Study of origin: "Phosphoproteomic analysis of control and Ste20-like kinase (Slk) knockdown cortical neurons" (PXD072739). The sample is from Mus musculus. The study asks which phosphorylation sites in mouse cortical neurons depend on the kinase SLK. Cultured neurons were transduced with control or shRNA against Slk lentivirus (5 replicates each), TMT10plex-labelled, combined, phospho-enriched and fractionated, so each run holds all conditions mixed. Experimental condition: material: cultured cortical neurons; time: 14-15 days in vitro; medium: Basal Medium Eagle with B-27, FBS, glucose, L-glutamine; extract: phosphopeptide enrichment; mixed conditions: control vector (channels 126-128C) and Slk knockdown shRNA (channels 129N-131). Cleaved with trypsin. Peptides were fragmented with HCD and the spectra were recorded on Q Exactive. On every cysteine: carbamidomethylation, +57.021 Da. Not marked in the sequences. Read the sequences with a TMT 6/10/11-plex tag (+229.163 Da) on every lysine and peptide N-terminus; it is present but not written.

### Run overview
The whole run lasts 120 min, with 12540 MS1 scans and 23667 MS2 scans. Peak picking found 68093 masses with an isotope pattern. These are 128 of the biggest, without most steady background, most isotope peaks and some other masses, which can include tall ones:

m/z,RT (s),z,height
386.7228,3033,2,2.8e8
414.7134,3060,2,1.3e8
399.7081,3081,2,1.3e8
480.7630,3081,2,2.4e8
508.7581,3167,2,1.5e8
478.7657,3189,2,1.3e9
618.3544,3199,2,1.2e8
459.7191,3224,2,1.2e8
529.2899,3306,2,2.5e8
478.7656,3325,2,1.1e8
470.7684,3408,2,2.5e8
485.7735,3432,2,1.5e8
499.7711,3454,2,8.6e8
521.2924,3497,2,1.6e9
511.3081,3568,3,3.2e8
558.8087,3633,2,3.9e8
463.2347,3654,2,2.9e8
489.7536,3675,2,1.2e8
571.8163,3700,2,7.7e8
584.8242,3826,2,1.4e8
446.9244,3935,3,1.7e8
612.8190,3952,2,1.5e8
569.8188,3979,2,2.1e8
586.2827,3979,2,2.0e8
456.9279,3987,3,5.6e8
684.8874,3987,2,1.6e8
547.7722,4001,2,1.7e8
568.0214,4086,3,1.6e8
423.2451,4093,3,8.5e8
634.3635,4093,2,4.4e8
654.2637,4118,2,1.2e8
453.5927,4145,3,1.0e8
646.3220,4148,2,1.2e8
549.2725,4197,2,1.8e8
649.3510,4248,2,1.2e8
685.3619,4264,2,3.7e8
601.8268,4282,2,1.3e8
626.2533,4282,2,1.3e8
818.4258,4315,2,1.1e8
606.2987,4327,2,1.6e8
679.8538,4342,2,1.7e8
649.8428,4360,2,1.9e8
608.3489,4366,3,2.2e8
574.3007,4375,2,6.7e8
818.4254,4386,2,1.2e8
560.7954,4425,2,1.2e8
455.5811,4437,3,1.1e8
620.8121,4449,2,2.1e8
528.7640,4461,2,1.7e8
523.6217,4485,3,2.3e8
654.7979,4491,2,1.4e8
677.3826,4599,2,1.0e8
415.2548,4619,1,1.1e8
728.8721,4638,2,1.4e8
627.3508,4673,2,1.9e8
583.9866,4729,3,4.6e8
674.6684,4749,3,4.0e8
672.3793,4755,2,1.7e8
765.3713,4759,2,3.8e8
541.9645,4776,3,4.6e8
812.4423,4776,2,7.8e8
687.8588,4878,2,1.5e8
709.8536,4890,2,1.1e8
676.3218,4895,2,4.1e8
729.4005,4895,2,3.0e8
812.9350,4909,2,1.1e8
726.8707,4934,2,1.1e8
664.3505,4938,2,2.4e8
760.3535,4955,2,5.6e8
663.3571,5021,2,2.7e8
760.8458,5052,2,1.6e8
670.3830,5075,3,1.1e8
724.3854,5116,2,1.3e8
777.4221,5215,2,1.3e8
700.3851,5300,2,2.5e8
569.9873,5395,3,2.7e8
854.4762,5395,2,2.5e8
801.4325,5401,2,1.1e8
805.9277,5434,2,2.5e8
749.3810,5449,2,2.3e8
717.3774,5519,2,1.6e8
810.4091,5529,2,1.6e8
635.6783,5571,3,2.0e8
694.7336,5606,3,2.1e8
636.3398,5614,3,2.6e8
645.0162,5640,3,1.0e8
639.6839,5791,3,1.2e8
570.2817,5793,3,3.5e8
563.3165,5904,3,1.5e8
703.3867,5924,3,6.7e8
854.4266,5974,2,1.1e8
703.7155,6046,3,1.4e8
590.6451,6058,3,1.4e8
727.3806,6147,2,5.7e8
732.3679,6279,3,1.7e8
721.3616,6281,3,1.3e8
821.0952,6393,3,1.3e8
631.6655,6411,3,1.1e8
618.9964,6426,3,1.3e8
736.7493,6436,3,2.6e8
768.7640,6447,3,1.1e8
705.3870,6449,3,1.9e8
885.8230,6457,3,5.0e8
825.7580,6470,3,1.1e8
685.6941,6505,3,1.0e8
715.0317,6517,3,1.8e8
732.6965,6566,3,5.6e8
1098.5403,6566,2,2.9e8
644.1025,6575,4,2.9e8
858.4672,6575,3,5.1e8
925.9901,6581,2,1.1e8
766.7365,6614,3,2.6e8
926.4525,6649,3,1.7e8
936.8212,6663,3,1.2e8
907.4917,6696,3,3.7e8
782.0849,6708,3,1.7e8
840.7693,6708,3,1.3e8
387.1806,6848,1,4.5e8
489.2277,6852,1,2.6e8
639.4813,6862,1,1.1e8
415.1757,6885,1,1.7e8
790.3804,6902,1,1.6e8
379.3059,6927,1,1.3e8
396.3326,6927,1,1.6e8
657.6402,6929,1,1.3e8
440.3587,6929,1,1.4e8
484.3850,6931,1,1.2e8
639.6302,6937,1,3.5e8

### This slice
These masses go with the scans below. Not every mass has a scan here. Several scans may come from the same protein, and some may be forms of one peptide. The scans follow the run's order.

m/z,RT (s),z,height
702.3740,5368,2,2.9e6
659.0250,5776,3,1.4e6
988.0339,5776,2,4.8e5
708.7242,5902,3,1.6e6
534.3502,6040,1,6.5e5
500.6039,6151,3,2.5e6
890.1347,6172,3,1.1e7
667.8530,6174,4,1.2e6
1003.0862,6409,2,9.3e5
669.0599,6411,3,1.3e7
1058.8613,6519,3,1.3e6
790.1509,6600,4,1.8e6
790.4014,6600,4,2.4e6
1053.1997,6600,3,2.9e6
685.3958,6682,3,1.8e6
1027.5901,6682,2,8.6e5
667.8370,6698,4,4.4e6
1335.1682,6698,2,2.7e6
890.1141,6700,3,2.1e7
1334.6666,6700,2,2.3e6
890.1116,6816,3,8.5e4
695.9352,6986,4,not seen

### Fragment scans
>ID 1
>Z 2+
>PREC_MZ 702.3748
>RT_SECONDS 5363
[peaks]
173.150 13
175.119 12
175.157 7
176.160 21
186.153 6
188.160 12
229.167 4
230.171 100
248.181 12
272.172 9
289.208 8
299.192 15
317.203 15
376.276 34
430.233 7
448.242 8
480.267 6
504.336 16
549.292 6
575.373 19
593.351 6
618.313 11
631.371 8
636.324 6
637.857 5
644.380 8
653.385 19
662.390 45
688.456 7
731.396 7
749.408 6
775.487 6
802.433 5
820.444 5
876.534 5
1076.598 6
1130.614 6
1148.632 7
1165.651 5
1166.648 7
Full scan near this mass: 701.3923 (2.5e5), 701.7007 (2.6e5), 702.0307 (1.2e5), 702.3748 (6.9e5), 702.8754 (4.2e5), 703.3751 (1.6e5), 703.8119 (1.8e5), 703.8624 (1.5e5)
Peptide: SMTS[+79.9663]LAQK, probability 0.70; or SMT[+79.9663]SLAQK, probability 0.15; or S[+79.9663]MTSLAQK, probability 0.10
Source protein: DmX-like protein 1 (Dmxl1, Q6PNC0)
Annotation (best match):
| m/z | ion |
|---|---|
| 376.276 | y1 |
| 504.336 | y2 |
| 575.373 | y3 |
| 688.456 | y4 |
| 317.203 | b1 |
| 448.242 | b2 |
| 549.292 | b3 |
| 430.233 | b2-H2O |
| 618.313 | b4-H3PO4 |
| 731.396 | b5-H3PO4 |
| 802.433 | b6-H3PO4 |
| 289.208 | a1 |
| 653.385 | precursor-H3PO4^2 |
| 230.171 | intact tag |

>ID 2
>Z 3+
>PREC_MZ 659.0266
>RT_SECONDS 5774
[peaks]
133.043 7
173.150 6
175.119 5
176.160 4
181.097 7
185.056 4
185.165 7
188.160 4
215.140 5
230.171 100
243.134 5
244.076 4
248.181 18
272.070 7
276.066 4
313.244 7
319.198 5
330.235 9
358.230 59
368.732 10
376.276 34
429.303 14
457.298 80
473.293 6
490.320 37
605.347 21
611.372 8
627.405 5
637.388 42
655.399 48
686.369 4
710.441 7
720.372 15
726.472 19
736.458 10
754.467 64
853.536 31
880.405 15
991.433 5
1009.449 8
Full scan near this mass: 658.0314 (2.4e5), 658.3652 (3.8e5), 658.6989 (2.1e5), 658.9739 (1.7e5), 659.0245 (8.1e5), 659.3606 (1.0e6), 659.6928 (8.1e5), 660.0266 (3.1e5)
Peptide: QVPTVVIECDDNK, probability 0.99
Source protein: Phosphatase and actin regulator 1 (Phactr1, Q2M3X8)
Annotation:
| m/z | ion |
|---|---|
| 376.276 | y1 |
| 490.320 | y2 |
| 605.347 | y3 |
| 720.372 | y4 |
| 880.405 | y5 |
| 1009.449 | y6 |
| 358.230 | b1 |
| 457.298 | b2 |
| 655.399 | b4 |
| 754.467 | b5 |
| 853.536 | b6 |
| 473.293 | y2-NH3 |
| 991.433 | y6-H2O |
| 637.388 | b4-H2O |
| 736.458 | b5-H2O |
| 330.235 | a1 |
| 429.303 | a2 |
| 627.405 | a4 |
| 726.472 | a5 |
| 215.140 | internal IE-CO |
| 243.134 | internal IE |
| 276.066 | internal CD |
| 133.043 | immonium C(cam) |
| 230.171 | intact tag |

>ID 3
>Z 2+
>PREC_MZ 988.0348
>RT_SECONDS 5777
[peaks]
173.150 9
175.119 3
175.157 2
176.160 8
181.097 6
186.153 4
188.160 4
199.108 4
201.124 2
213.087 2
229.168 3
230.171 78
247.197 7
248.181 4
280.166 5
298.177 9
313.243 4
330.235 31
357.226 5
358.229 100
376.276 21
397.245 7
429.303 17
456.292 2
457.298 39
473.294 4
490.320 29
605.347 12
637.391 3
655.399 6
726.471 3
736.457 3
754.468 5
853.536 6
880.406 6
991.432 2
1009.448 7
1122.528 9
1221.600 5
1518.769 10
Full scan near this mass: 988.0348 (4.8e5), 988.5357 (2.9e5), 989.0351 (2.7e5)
Same neutral mass as scan 2, at another charge and at about the same time. Shared peaks include that scan's b4, b5, b6, y1, y2, y3, y5 and y6.
Peptide: QVPTVVIECDDNK, probability 0.99
Source protein: Phosphatase and actin regulator 1 (Phactr1, Q2M3X8)
Annotation:
| m/z | ion |
|---|---|
| 376.276 | y1 |
| 490.320 | y2 |
| 605.347 | y3 |
| 880.406 | y5 |
| 1009.448 | y6 |
| 1122.528 | y7 |
| 1221.600 | y8 |
| 1518.769 | y11 |
| 358.229 | b1 |
| 457.298 | b2 |
| 655.399 | b4 |
| 754.468 | b5 |
| 853.536 | b6 |
| 473.294 | y2-NH3 |
| 991.432 | y6-H2O |
| 637.391 | b4-H2O |
| 736.457 | b5-H2O |
| 330.235 | a1 |
| 429.303 | a2 |
| 726.471 | a5 |
| 181.097 | internal PT-H2O |
| 199.108 | internal PT |
| 201.124 | internal TV |
| 280.166 | internal VPT-H2O |
| 298.177 | internal VPT |
| 397.245 | internal VPTV |
| 230.171 | intact tag |

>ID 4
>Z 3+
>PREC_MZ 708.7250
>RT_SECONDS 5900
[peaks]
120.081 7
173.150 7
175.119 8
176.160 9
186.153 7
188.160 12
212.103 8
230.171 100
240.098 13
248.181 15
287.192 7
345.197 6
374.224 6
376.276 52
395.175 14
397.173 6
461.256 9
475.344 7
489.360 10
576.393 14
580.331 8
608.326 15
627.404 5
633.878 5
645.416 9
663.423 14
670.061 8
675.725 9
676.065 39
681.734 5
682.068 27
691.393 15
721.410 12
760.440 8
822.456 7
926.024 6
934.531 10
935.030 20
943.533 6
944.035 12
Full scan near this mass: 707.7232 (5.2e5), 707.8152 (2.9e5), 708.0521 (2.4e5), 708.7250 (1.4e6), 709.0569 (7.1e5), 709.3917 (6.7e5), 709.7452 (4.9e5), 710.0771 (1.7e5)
Peptide: GSSFLTSKDS[+79.9663]SLK, probability 0.90; or GSSFLTS[+79.9663]KDSSLK, probability 0.05
Source protein: DmX-like protein 1 (Dmxl1, Q6PNC0)
Annotation (best match):
| m/z | ion |
|---|---|
| 376.276 | y1 |
| 489.360 | y2 |
| 576.393 | y3 |
| 287.192 | b1 |
| 374.224 | b2 |
| 461.256 | b3 |
| 608.326 | b4 |
| 721.410 | b5 |
| 822.456 | b6 |
| 633.878 | b8^2 |
| 691.393 | b9^2 |
| 645.416 | y4-H3PO4 |
| 760.440 | y5-H3PO4 |
| 580.331 | a4 |
| 676.065 | precursor-H3PO4^3 |
| 120.081 | immonium F |
| 230.171 | intact tag |

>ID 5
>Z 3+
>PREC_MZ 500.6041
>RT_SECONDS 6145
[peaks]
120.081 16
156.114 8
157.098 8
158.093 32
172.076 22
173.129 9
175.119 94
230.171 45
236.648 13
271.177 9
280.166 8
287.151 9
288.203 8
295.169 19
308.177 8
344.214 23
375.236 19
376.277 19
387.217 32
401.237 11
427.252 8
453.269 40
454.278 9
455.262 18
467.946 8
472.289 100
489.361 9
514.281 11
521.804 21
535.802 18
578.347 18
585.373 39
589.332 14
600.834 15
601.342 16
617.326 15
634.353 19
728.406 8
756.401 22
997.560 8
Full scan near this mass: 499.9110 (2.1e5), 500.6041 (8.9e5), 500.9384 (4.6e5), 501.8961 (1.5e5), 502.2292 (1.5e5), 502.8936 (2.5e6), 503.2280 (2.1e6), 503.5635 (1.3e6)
Peptide: NT[+79.9663]SFRLPSLR, probability 0.60; or NTS[+79.9663]FRLPSLR, probability 0.35
Source protein: RAS protein activator like 2 (Rasal2, E9PW37)
Annotation (best match):
| m/z | ion |
|---|---|
| 175.119 | y1 |
| 288.203 | y2 |
| 375.236 | y3 |
| 472.289 | y4 |
| 236.648 | y4^2 |
| 585.373 | y5 |
| 344.214 | b1 |
| 158.093 | y1-NH3 |
| 271.177 | y2-NH3 |
| 454.278 | y4-H2O |
| 455.262 | y4-NH3 |
| 427.252 | b2-H3PO4 |
| 514.281 | b3-H3PO4 |
| 467.946 | precursor-H3PO4^3 |
| 120.081 | immonium F |
| 230.171 | intact tag |

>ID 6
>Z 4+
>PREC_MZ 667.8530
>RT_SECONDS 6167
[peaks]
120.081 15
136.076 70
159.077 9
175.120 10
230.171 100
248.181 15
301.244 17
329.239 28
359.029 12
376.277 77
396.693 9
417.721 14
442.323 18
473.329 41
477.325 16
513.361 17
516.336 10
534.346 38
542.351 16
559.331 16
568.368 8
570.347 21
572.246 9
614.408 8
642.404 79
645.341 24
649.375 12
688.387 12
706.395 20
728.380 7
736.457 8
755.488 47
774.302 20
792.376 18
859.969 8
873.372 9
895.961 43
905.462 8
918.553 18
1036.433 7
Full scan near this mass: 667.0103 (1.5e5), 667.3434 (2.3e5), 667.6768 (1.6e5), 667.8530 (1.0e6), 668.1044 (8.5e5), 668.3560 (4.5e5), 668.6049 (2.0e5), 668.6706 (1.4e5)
Peptide: VLAELYVSDREGNDATGDGTK, probability 0.99
Source protein: Asparagine--tRNA ligase, cytoplasmic (Nars1, Q8BP47)
Annotation:
| m/z | ion |
|---|---|
| 376.277 | y1 |
| 477.325 | y2 |
| 534.346 | y3 |
| 649.375 | y4 |
| 706.395 | y5 |
| 329.239 | b1 |
| 442.323 | b2 |
| 513.361 | b3 |
| 642.404 | b4 |
| 755.488 | b5 |
| 918.553 | b6 |
| 895.961 | b14^2 |
| 516.336 | y3-H2O |
| 301.244 | a1 |
| 614.408 | a4 |
| 159.077 | internal TG |
| 136.076 | immonium Y |
| 230.171 | intact tag |

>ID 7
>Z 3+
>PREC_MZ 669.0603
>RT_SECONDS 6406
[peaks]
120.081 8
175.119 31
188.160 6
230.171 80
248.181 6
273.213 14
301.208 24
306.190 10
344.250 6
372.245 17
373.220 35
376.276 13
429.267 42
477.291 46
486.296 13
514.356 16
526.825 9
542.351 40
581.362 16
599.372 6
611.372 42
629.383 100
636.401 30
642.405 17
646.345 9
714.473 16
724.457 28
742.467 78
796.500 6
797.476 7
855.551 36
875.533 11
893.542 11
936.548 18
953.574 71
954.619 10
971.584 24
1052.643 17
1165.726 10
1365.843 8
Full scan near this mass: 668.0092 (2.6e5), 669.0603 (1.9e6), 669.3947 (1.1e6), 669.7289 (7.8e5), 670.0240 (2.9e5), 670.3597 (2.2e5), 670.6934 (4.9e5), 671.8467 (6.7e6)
Peptide: AAGISLIVPGKS[+79.9663]PTR, probability 0.98
Source protein: Rap1 GTPase-activating protein 1 (Rap1gap, A2ALS5)
Annotation:
| m/z | ion |
|---|---|
| 175.119 | y1 |
| 373.220 | y3 |
| 301.208 | b1 |
| 372.245 | b2 |
| 429.267 | b3 |
| 542.351 | b4 |
| 629.383 | b5 |
| 742.467 | b6 |
| 855.551 | b7 |
| 954.619 | b8 |
| 953.574 | y7-H3PO4 |
| 477.291 | y7-H3PO4^2 |
| 1052.643 | y8-H3PO4 |
| 526.825 | y8-H3PO4^2 |
| 1165.726 | y9-H3PO4 |
| 1365.843 | y11-H3PO4 |
| 611.372 | b5-H2O |
| 724.457 | b6-H2O |
| 273.213 | a1 |
| 344.250 | a2 |
| 514.356 | a4 |
| 714.473 | a6 |
| 636.401 | precursor-H3PO4^3 |
| 230.171 | intact tag |

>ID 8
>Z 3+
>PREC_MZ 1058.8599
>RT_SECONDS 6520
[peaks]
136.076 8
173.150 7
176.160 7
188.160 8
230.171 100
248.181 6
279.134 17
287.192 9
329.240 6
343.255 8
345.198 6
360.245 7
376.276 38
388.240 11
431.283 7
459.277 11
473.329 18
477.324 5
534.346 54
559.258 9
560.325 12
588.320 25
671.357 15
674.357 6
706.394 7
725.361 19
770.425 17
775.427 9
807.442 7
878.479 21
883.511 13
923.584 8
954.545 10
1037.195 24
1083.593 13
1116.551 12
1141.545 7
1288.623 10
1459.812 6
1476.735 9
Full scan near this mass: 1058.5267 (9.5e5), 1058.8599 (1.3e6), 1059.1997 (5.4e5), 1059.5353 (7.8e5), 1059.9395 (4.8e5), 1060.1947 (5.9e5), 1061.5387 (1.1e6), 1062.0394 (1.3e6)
Peptide: GTAEM[+15.9949]VLAELYVSDREGNDATGDGTK as its M+1 isotope, probability 0.80; or GTAEM[+15.9949]VLAELYVSDREGN[+0.9840]DATGDGTK, probability 0.10
Source protein: Asparagine--tRNA ligase, cytoplasmic (Nars1, Q8BP47)
Annotation (best match):
| m/z | ion |
|---|---|
| 376.276 | y1 |
| 477.324 | y2 |
| 534.346 | y3 |
| 706.394 | y5 |
| 807.442 | y6 |
| 878.479 | y7 |
| 725.361 | y12^2 |
| 287.192 | b1 |
| 388.240 | b2 |
| 459.277 | b3 |
| 588.320 | b4 |
| 671.357 | b5-CH4SO |
| 770.425 | b6-CH4SO |
| 883.511 | b7-CH4SO |
| 954.545 | b8-CH4SO |
| 1083.593 | b9-CH4SO |
| 360.245 | a2 |
| 431.283 | a3 |
| 560.325 | a4 |
| 1037.195 | precursor-CH4SO^3 |
| 136.076 | immonium Y |
| 230.171 | intact tag |

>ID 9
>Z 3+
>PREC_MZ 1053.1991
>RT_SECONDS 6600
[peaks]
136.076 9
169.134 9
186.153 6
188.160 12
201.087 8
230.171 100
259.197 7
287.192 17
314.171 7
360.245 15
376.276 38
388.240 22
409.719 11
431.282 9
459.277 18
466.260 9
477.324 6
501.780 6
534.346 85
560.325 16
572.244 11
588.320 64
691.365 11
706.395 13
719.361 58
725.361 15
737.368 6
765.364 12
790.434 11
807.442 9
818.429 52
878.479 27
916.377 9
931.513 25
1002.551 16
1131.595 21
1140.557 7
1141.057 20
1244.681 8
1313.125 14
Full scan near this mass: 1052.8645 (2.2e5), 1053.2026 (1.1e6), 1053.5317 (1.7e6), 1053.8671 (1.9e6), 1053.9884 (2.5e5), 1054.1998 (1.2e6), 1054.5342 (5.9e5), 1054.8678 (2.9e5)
Compared with scan 6, the neutral mass is about 489.19 Da heavier. Recurring here: scan 6's y1, y2, y3 and y5. Shifted by that mass: that scan's b1 to 818.429 (b6 here), b2 to 931.513 (b7 here), b3 to 1002.551 (b8 here), b4 to 1131.595 (b9 here), b5 to 1244.681 (b10 here).
Peptide: GTAEMVLAELYVSDREGNDATGDGTK, probability 0.99
Source protein: Asparagine--tRNA ligase, cytoplasmic (Nars1, Q8BP47)
Annotation:
| m/z | ion |
|---|---|
| 376.276 | y1 |
| 477.324 | y2 |
| 534.346 | y3 |
| 706.395 | y5 |
| 807.442 | y6 |
| 878.479 | y7 |
| 725.361 | y12^2 |
| 287.192 | b1 |
| 388.240 | b2 |
| 459.277 | b3 |
| 588.320 | b4 |
| 719.361 | b5 |
| 818.429 | b6 |
| 931.513 | b7 |
| 1002.551 | b8 |
| 1131.595 | b9 |
| 1244.681 | b10 |
| 1140.557 | b19^2 |
| 259.197 | a1 |
| 360.245 | a2 |
| 431.282 | a3 |
| 560.325 | a4 |
| 691.365 | a5 |
| 790.434 | a6 |
| 201.087 | internal AE |
| 314.171 | internal LAE |
| 136.076 | immonium Y |
| 230.171 | intact tag |

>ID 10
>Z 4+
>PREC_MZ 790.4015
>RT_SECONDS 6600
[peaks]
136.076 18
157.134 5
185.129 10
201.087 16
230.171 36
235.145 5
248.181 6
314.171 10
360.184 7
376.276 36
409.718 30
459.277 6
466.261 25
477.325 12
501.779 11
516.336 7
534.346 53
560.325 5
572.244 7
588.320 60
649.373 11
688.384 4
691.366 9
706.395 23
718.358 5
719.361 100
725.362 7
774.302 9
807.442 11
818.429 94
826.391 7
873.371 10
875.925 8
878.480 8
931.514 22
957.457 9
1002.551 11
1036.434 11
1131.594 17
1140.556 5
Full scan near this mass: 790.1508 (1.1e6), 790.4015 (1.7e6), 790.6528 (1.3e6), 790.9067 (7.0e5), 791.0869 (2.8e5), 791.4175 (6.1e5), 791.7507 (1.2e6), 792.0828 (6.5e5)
Peptide: GTAEMVLAELYVSDREGNDATGDGTK as its M+1 isotope, probability 0.99
Source protein: Asparagine--tRNA ligase, cytoplasmic (Nars1, Q8BP47)
Annotation:
| m/z | ion |
|---|---|
| 376.276 | y1 |
| 477.325 | y2 |
| 534.346 | y3 |
| 649.373 | y4 |
| 706.395 | y5 |
| 807.442 | y6 |
| 878.480 | y7 |
| 725.362 | y12^2 |
| 826.391 | y14^2 |
| 875.925 | y15^2 |
| 957.457 | y16^2 |
| 459.277 | b3 |
| 588.320 | b4 |
| 719.361 | b5 |
| 818.429 | b6 |
| 931.514 | b7 |
| 1002.551 | b8 |
| 1131.594 | b9 |
| 1140.556 | b19^2 |
| 516.336 | y3-H2O |
| 688.384 | y5-H2O |
| 560.325 | a4 |
| 691.366 | a5 |
| 157.134 | internal LA-CO |
| 185.129 | internal LA |
| 201.087 | internal AE |
| 314.171 | internal LAE |
| 136.076 | immonium Y |
| 230.171 | intact tag |

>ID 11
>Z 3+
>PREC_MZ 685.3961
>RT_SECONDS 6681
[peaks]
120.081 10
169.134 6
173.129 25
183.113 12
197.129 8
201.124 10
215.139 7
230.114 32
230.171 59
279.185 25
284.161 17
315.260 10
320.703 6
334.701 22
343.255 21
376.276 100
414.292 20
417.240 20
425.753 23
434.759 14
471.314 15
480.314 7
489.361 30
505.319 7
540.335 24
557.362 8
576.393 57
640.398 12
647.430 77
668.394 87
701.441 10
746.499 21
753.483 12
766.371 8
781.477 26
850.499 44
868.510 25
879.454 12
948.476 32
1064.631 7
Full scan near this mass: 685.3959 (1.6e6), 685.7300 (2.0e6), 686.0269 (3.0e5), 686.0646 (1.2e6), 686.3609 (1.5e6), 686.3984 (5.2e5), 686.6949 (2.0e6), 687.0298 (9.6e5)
Peptide: LAGS[+79.9663]QLSITQVASIK, probability 0.99
Source protein: RAS protein activator like 2 (Rasal2, E9PW37)
Annotation:
| m/z | ion |
|---|---|
| 376.276 | y1 |
| 489.361 | y2 |
| 576.393 | y3 |
| 647.430 | y4 |
| 746.499 | y5 |
| 343.255 | b1 |
| 414.292 | b2 |
| 471.314 | b3 |
| 766.371 | b5 |
| 879.454 | b6 |
| 540.335 | b4-H3PO4 |
| 668.394 | b5-H3PO4 |
| 781.477 | b6-H3PO4 |
| 868.510 | b7-H3PO4 |
| 948.476 | b7-H2O |
| 315.260 | a1 |
| 173.129 | internal LS-CO |
| 183.113 | internal LS-H2O |
| 197.129 | internal IT-H2O |
| 201.124 | internal LS |
| 215.139 | internal IT |
| 230.114 | internal TQ |
| 230.171 | intact tag |

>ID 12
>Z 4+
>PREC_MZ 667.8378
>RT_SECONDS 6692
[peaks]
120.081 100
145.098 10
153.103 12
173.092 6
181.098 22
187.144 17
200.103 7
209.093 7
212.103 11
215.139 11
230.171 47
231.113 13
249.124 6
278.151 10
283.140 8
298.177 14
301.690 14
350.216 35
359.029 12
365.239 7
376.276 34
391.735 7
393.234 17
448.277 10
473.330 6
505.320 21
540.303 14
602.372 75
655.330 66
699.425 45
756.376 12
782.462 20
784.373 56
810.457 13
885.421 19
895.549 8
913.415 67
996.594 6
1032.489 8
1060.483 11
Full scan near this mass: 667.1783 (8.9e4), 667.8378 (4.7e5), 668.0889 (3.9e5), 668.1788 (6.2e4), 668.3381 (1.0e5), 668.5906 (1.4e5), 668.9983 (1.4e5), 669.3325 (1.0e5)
Peptide: YFDEEFTAQTITIT[+79.9663]PPEK, probability 0.99
Source protein: RAC-gamma serine/threonine-protein kinase (Akt3, Q9WUA6)
Annotation:
| m/z | ion |
|---|---|
| 376.276 | y1 |
| 505.320 | y2 |
| 602.372 | y3 |
| 301.690 | y3^2 |
| 699.425 | y4 |
| 350.216 | y4^2 |
| 393.234 | b1 |
| 540.303 | b2 |
| 655.330 | b3 |
| 784.373 | b4 |
| 913.415 | b5 |
| 1060.483 | b6 |
| 782.462 | y5-H3PO4 |
| 391.735 | y5-H3PO4^2 |
| 895.549 | y6-H3PO4 |
| 448.277 | y6-H3PO4^2 |
| 996.594 | y7-H3PO4 |
| 365.239 | a1 |
| 756.376 | a4 |
| 885.421 | a5 |
| 1032.489 | a6 |
| 145.098 | internal TA-CO |
| 173.092 | internal TA |
| 187.144 | internal TI-CO |
| 200.103 | internal AQ |
| 215.139 | internal TI |
| 231.113 | internal FT-H2O |
| 249.124 | internal FT |
| 120.081 | immonium F |
| 230.171 | intact tag |

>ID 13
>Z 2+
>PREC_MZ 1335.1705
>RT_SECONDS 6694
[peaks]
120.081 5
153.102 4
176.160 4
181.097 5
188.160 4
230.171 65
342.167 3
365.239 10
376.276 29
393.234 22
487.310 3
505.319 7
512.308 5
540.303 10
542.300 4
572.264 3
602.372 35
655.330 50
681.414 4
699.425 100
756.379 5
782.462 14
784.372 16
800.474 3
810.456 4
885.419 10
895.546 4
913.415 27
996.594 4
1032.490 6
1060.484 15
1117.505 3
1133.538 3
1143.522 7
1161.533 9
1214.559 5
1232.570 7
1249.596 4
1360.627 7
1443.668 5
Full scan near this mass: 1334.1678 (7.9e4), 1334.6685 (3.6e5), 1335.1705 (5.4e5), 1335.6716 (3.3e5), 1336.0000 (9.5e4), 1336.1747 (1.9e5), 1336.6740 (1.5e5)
Peptide: YFDEEFTAQTITIT[+79.9663]PPEK as its M+1 isotope, probability 0.80; or YFDEEFTAQTIT[+79.9663]ITPPEK as its M+1 isotope, probability 0.15; or YFDEEFTAQT[+79.9663]ITITPPEK as its M+1 isotope, probability 0.05
Source protein: RAC-gamma serine/threonine-protein kinase (Akt3, Q9WUA6)
Annotation (best match):
| m/z | ion |
|---|---|
| 376.276 | y1 |
| 505.319 | y2 |
| 602.372 | y3 |
| 699.425 | y4 |
| 393.234 | b1 |
| 540.303 | b2 |
| 655.330 | b3 |
| 784.372 | b4 |
| 913.415 | b5 |
| 1060.484 | b6 |
| 1161.533 | b7 |
| 1232.570 | b8 |
| 1360.627 | b9 |
| 487.310 | y2-H2O |
| 681.414 | y4-H2O |
| 782.462 | y5-H3PO4 |
| 895.546 | y6-H3PO4 |
| 996.594 | y7-H3PO4 |
| 1143.522 | b7-H2O |
| 1214.559 | b8-H2O |
| 1443.668 | b10-H2O |
| 365.239 | a1 |
| 512.308 | a2 |
| 756.379 | a4 |
| 885.419 | a5 |
| 1032.490 | a6 |
| 1133.538 | a7 |
| 120.081 | immonium F |
| 230.171 | intact tag |

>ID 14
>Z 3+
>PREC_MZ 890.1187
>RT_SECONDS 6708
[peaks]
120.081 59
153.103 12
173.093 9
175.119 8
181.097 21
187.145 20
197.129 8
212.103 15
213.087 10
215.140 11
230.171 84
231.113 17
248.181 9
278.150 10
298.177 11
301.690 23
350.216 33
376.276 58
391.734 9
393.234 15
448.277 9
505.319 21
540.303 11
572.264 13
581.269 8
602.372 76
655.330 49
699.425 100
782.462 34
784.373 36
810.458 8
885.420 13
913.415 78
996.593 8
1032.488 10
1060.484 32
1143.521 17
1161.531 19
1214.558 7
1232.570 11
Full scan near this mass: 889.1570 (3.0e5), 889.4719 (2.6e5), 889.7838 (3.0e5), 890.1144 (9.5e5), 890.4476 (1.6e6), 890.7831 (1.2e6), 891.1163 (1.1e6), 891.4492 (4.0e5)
The same neutral mass as scan 12, at another charge and at about the same time. The peaks in common include that scan's b5, b6, y1, y2, y3, y3^2, y4 and y4^2.
Peptide: YFDEEFTAQTITIT[+79.9663]PPEK, probability 0.90
Source protein: RAC-gamma serine/threonine-protein kinase (Akt3, Q9WUA6)
Annotation:
| m/z | ion |
|---|---|
| 376.276 | y1 |
| 505.319 | y2 |
| 602.372 | y3 |
| 301.690 | y3^2 |
| 699.425 | y4 |
| 350.216 | y4^2 |
| 393.234 | b1 |
| 540.303 | b2 |
| 655.330 | b3 |
| 784.373 | b4 |
| 913.415 | b5 |
| 1060.484 | b6 |
| 1161.531 | b7 |
| 1232.570 | b8 |
| 782.462 | y5-H3PO4 |
| 391.734 | y5-H3PO4^2 |
| 448.277 | y6-H3PO4^2 |
| 996.593 | y7-H3PO4 |
| 1143.521 | b7-H2O |
| 1214.558 | b8-H2O |
| 885.420 | a5 |
| 1032.488 | a6 |
| 173.093 | internal TA |
| 187.145 | internal TI-CO |
| 197.129 | internal TI-H2O |
| 215.140 | internal TI |
| 120.081 | immonium F |
| 230.171 | intact tag |

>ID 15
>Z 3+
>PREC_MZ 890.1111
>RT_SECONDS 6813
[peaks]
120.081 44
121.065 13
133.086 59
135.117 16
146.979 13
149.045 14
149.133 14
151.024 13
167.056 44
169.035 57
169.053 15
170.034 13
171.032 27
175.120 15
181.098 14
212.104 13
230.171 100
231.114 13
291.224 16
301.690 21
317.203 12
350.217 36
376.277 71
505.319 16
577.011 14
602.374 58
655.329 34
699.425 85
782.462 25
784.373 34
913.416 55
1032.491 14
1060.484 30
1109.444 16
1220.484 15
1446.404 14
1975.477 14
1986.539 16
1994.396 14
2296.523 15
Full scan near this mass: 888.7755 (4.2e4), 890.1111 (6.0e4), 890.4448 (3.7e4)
The same neutral mass as scan 12, in a different charge state, but 2 min later. The peaks in common include scan 12's b5, b6, y1, y2, y3, y3^2, y4 and y4^2.
Peptide: YFDEEFTAQTITIT[+79.9663]PPEK, probability 0.90
Source protein: RAC-gamma serine/threonine-protein kinase (Akt3, Q9WUA6)
Annotation:
| m/z | ion |
|---|---|
| 376.277 | y1 |
| 505.319 | y2 |
| 602.374 | y3 |
| 301.690 | y3^2 |
| 699.425 | y4 |
| 350.217 | y4^2 |
| 655.329 | b3 |
| 784.373 | b4 |
| 913.416 | b5 |
| 1060.484 | b6 |
| 782.462 | y5-H3PO4 |
| 1032.491 | a6 |
| 120.081 | immonium F |
| 230.171 | intact tag |

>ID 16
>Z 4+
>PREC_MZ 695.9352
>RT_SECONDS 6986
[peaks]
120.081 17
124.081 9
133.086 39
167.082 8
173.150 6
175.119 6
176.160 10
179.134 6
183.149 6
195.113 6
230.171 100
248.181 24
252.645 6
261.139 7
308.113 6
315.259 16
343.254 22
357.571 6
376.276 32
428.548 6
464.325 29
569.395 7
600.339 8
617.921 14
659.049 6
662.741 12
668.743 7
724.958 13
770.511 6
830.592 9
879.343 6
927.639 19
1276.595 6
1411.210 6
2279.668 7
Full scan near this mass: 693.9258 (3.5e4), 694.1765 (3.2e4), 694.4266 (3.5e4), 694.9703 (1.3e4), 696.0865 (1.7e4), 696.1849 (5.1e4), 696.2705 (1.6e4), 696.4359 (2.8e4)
Peptide: LPCLPVKLS[+79.9663]PPLPPKK, probability 0.90
Source protein: Phosphatase and actin regulator 1 (Phactr1, Q2M3X8)
Annotation:
| m/z | ion |
|---|---|
| 376.276 | y1 |
| 830.592 | y3 |
| 927.639 | y4 |
| 464.325 | y4^2 |
| 569.395 | y6^2 |
| 617.921 | y7^2 |
| 343.254 | b1 |
| 600.339 | b3 |
| 724.958 | b9-H3PO4^2 |
| 315.259 | a1 |
| 230.171 | intact tag |

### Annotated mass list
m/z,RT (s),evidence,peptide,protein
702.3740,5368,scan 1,SMTS[+79.9663]LAQK (site uncertain),Dmxl1
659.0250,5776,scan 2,QVPTVVIECDDNK,Phactr1
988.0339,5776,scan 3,QVPTVVIECDDNK,Phactr1
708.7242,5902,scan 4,GSSFLTSKDS[+79.9663]SLK (site uncertain),Dmxl1
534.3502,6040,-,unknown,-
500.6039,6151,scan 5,NT[+79.9663]SFRLPSLR (site uncertain),Rasal2
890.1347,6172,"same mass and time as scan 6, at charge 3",VLAELYVSDREGNDATGDGTK,Nars1
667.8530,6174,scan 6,VLAELYVSDREGNDATGDGTK,Nars1
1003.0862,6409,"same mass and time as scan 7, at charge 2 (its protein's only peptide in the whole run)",AAGISLIVPGKS[+79.9663]PTR,Rap1gap (rests on one peptide)
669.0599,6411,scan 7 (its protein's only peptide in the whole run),AAGISLIVPGKS[+79.9663]PTR,Rap1gap (rests on one peptide)
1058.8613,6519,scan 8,GTAEM[+15.9949]VLAELYVSDREGNDATGDGTK as its M+1 isotope (uncertain),Nars1
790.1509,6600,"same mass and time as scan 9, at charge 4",GTAEMVLAELYVSDREGNDATGDGTK,Nars1
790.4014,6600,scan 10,GTAEMVLAELYVSDREGNDATGDGTK as its M+1 isotope,Nars1
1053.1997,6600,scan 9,GTAEMVLAELYVSDREGNDATGDGTK,Nars1
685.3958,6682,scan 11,LAGS[+79.9663]QLSITQVASIK,Rasal2
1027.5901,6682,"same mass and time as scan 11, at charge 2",LAGS[+79.9663]QLSITQVASIK,Rasal2
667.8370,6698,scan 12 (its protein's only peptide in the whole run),YFDEEFTAQTITIT[+79.9663]PPEK,Akt3 (rests on one peptide)
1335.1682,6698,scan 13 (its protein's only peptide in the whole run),YFDEEFTAQTITIT[+79.9663]PPEK as its M+1 isotope (site uncertain),Akt3 (rests on one peptide)
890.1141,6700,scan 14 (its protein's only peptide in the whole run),YFDEEFTAQTITIT[+79.9663]PPEK,Akt3 (rests on one peptide)
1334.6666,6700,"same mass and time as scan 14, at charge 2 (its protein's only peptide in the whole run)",YFDEEFTAQTITIT[+79.9663]PPEK,Akt3 (rests on one peptide)
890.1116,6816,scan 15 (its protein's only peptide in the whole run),YFDEEFTAQTITIT[+79.9663]PPEK,Akt3 (rests on one peptide)
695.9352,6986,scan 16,LPCLPVKLS[+79.9663]PPLPPKK,Phactr1

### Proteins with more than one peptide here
- Scans 1 and 4: 2 peptides of DmX-like protein 1 (Dmxl1, Q6PNC0). These scans cover residues 1283-1290 and 1894-1906 of its 3013 residues.
- Scans 2, 3 and 16: 2 peptides of Phosphatase and actin regulator 1 (Phactr1, Q2M3X8). These scans cover residues 229-244 and 364-376 of its 580 residues.
- Scans 5 and 11: 2 peptides of RAS protein activator like 2 (Rasal2, E9PW37). These scans cover residues 210-219 and 880-894 of its 1286 residues.
- Scans 6, 8, 9 and 10: 2 peptides of Asparagine--tRNA ligase, cytoplasmic (Nars1, Q8BP47). These scans cover residues 8-33 of its 559 residues.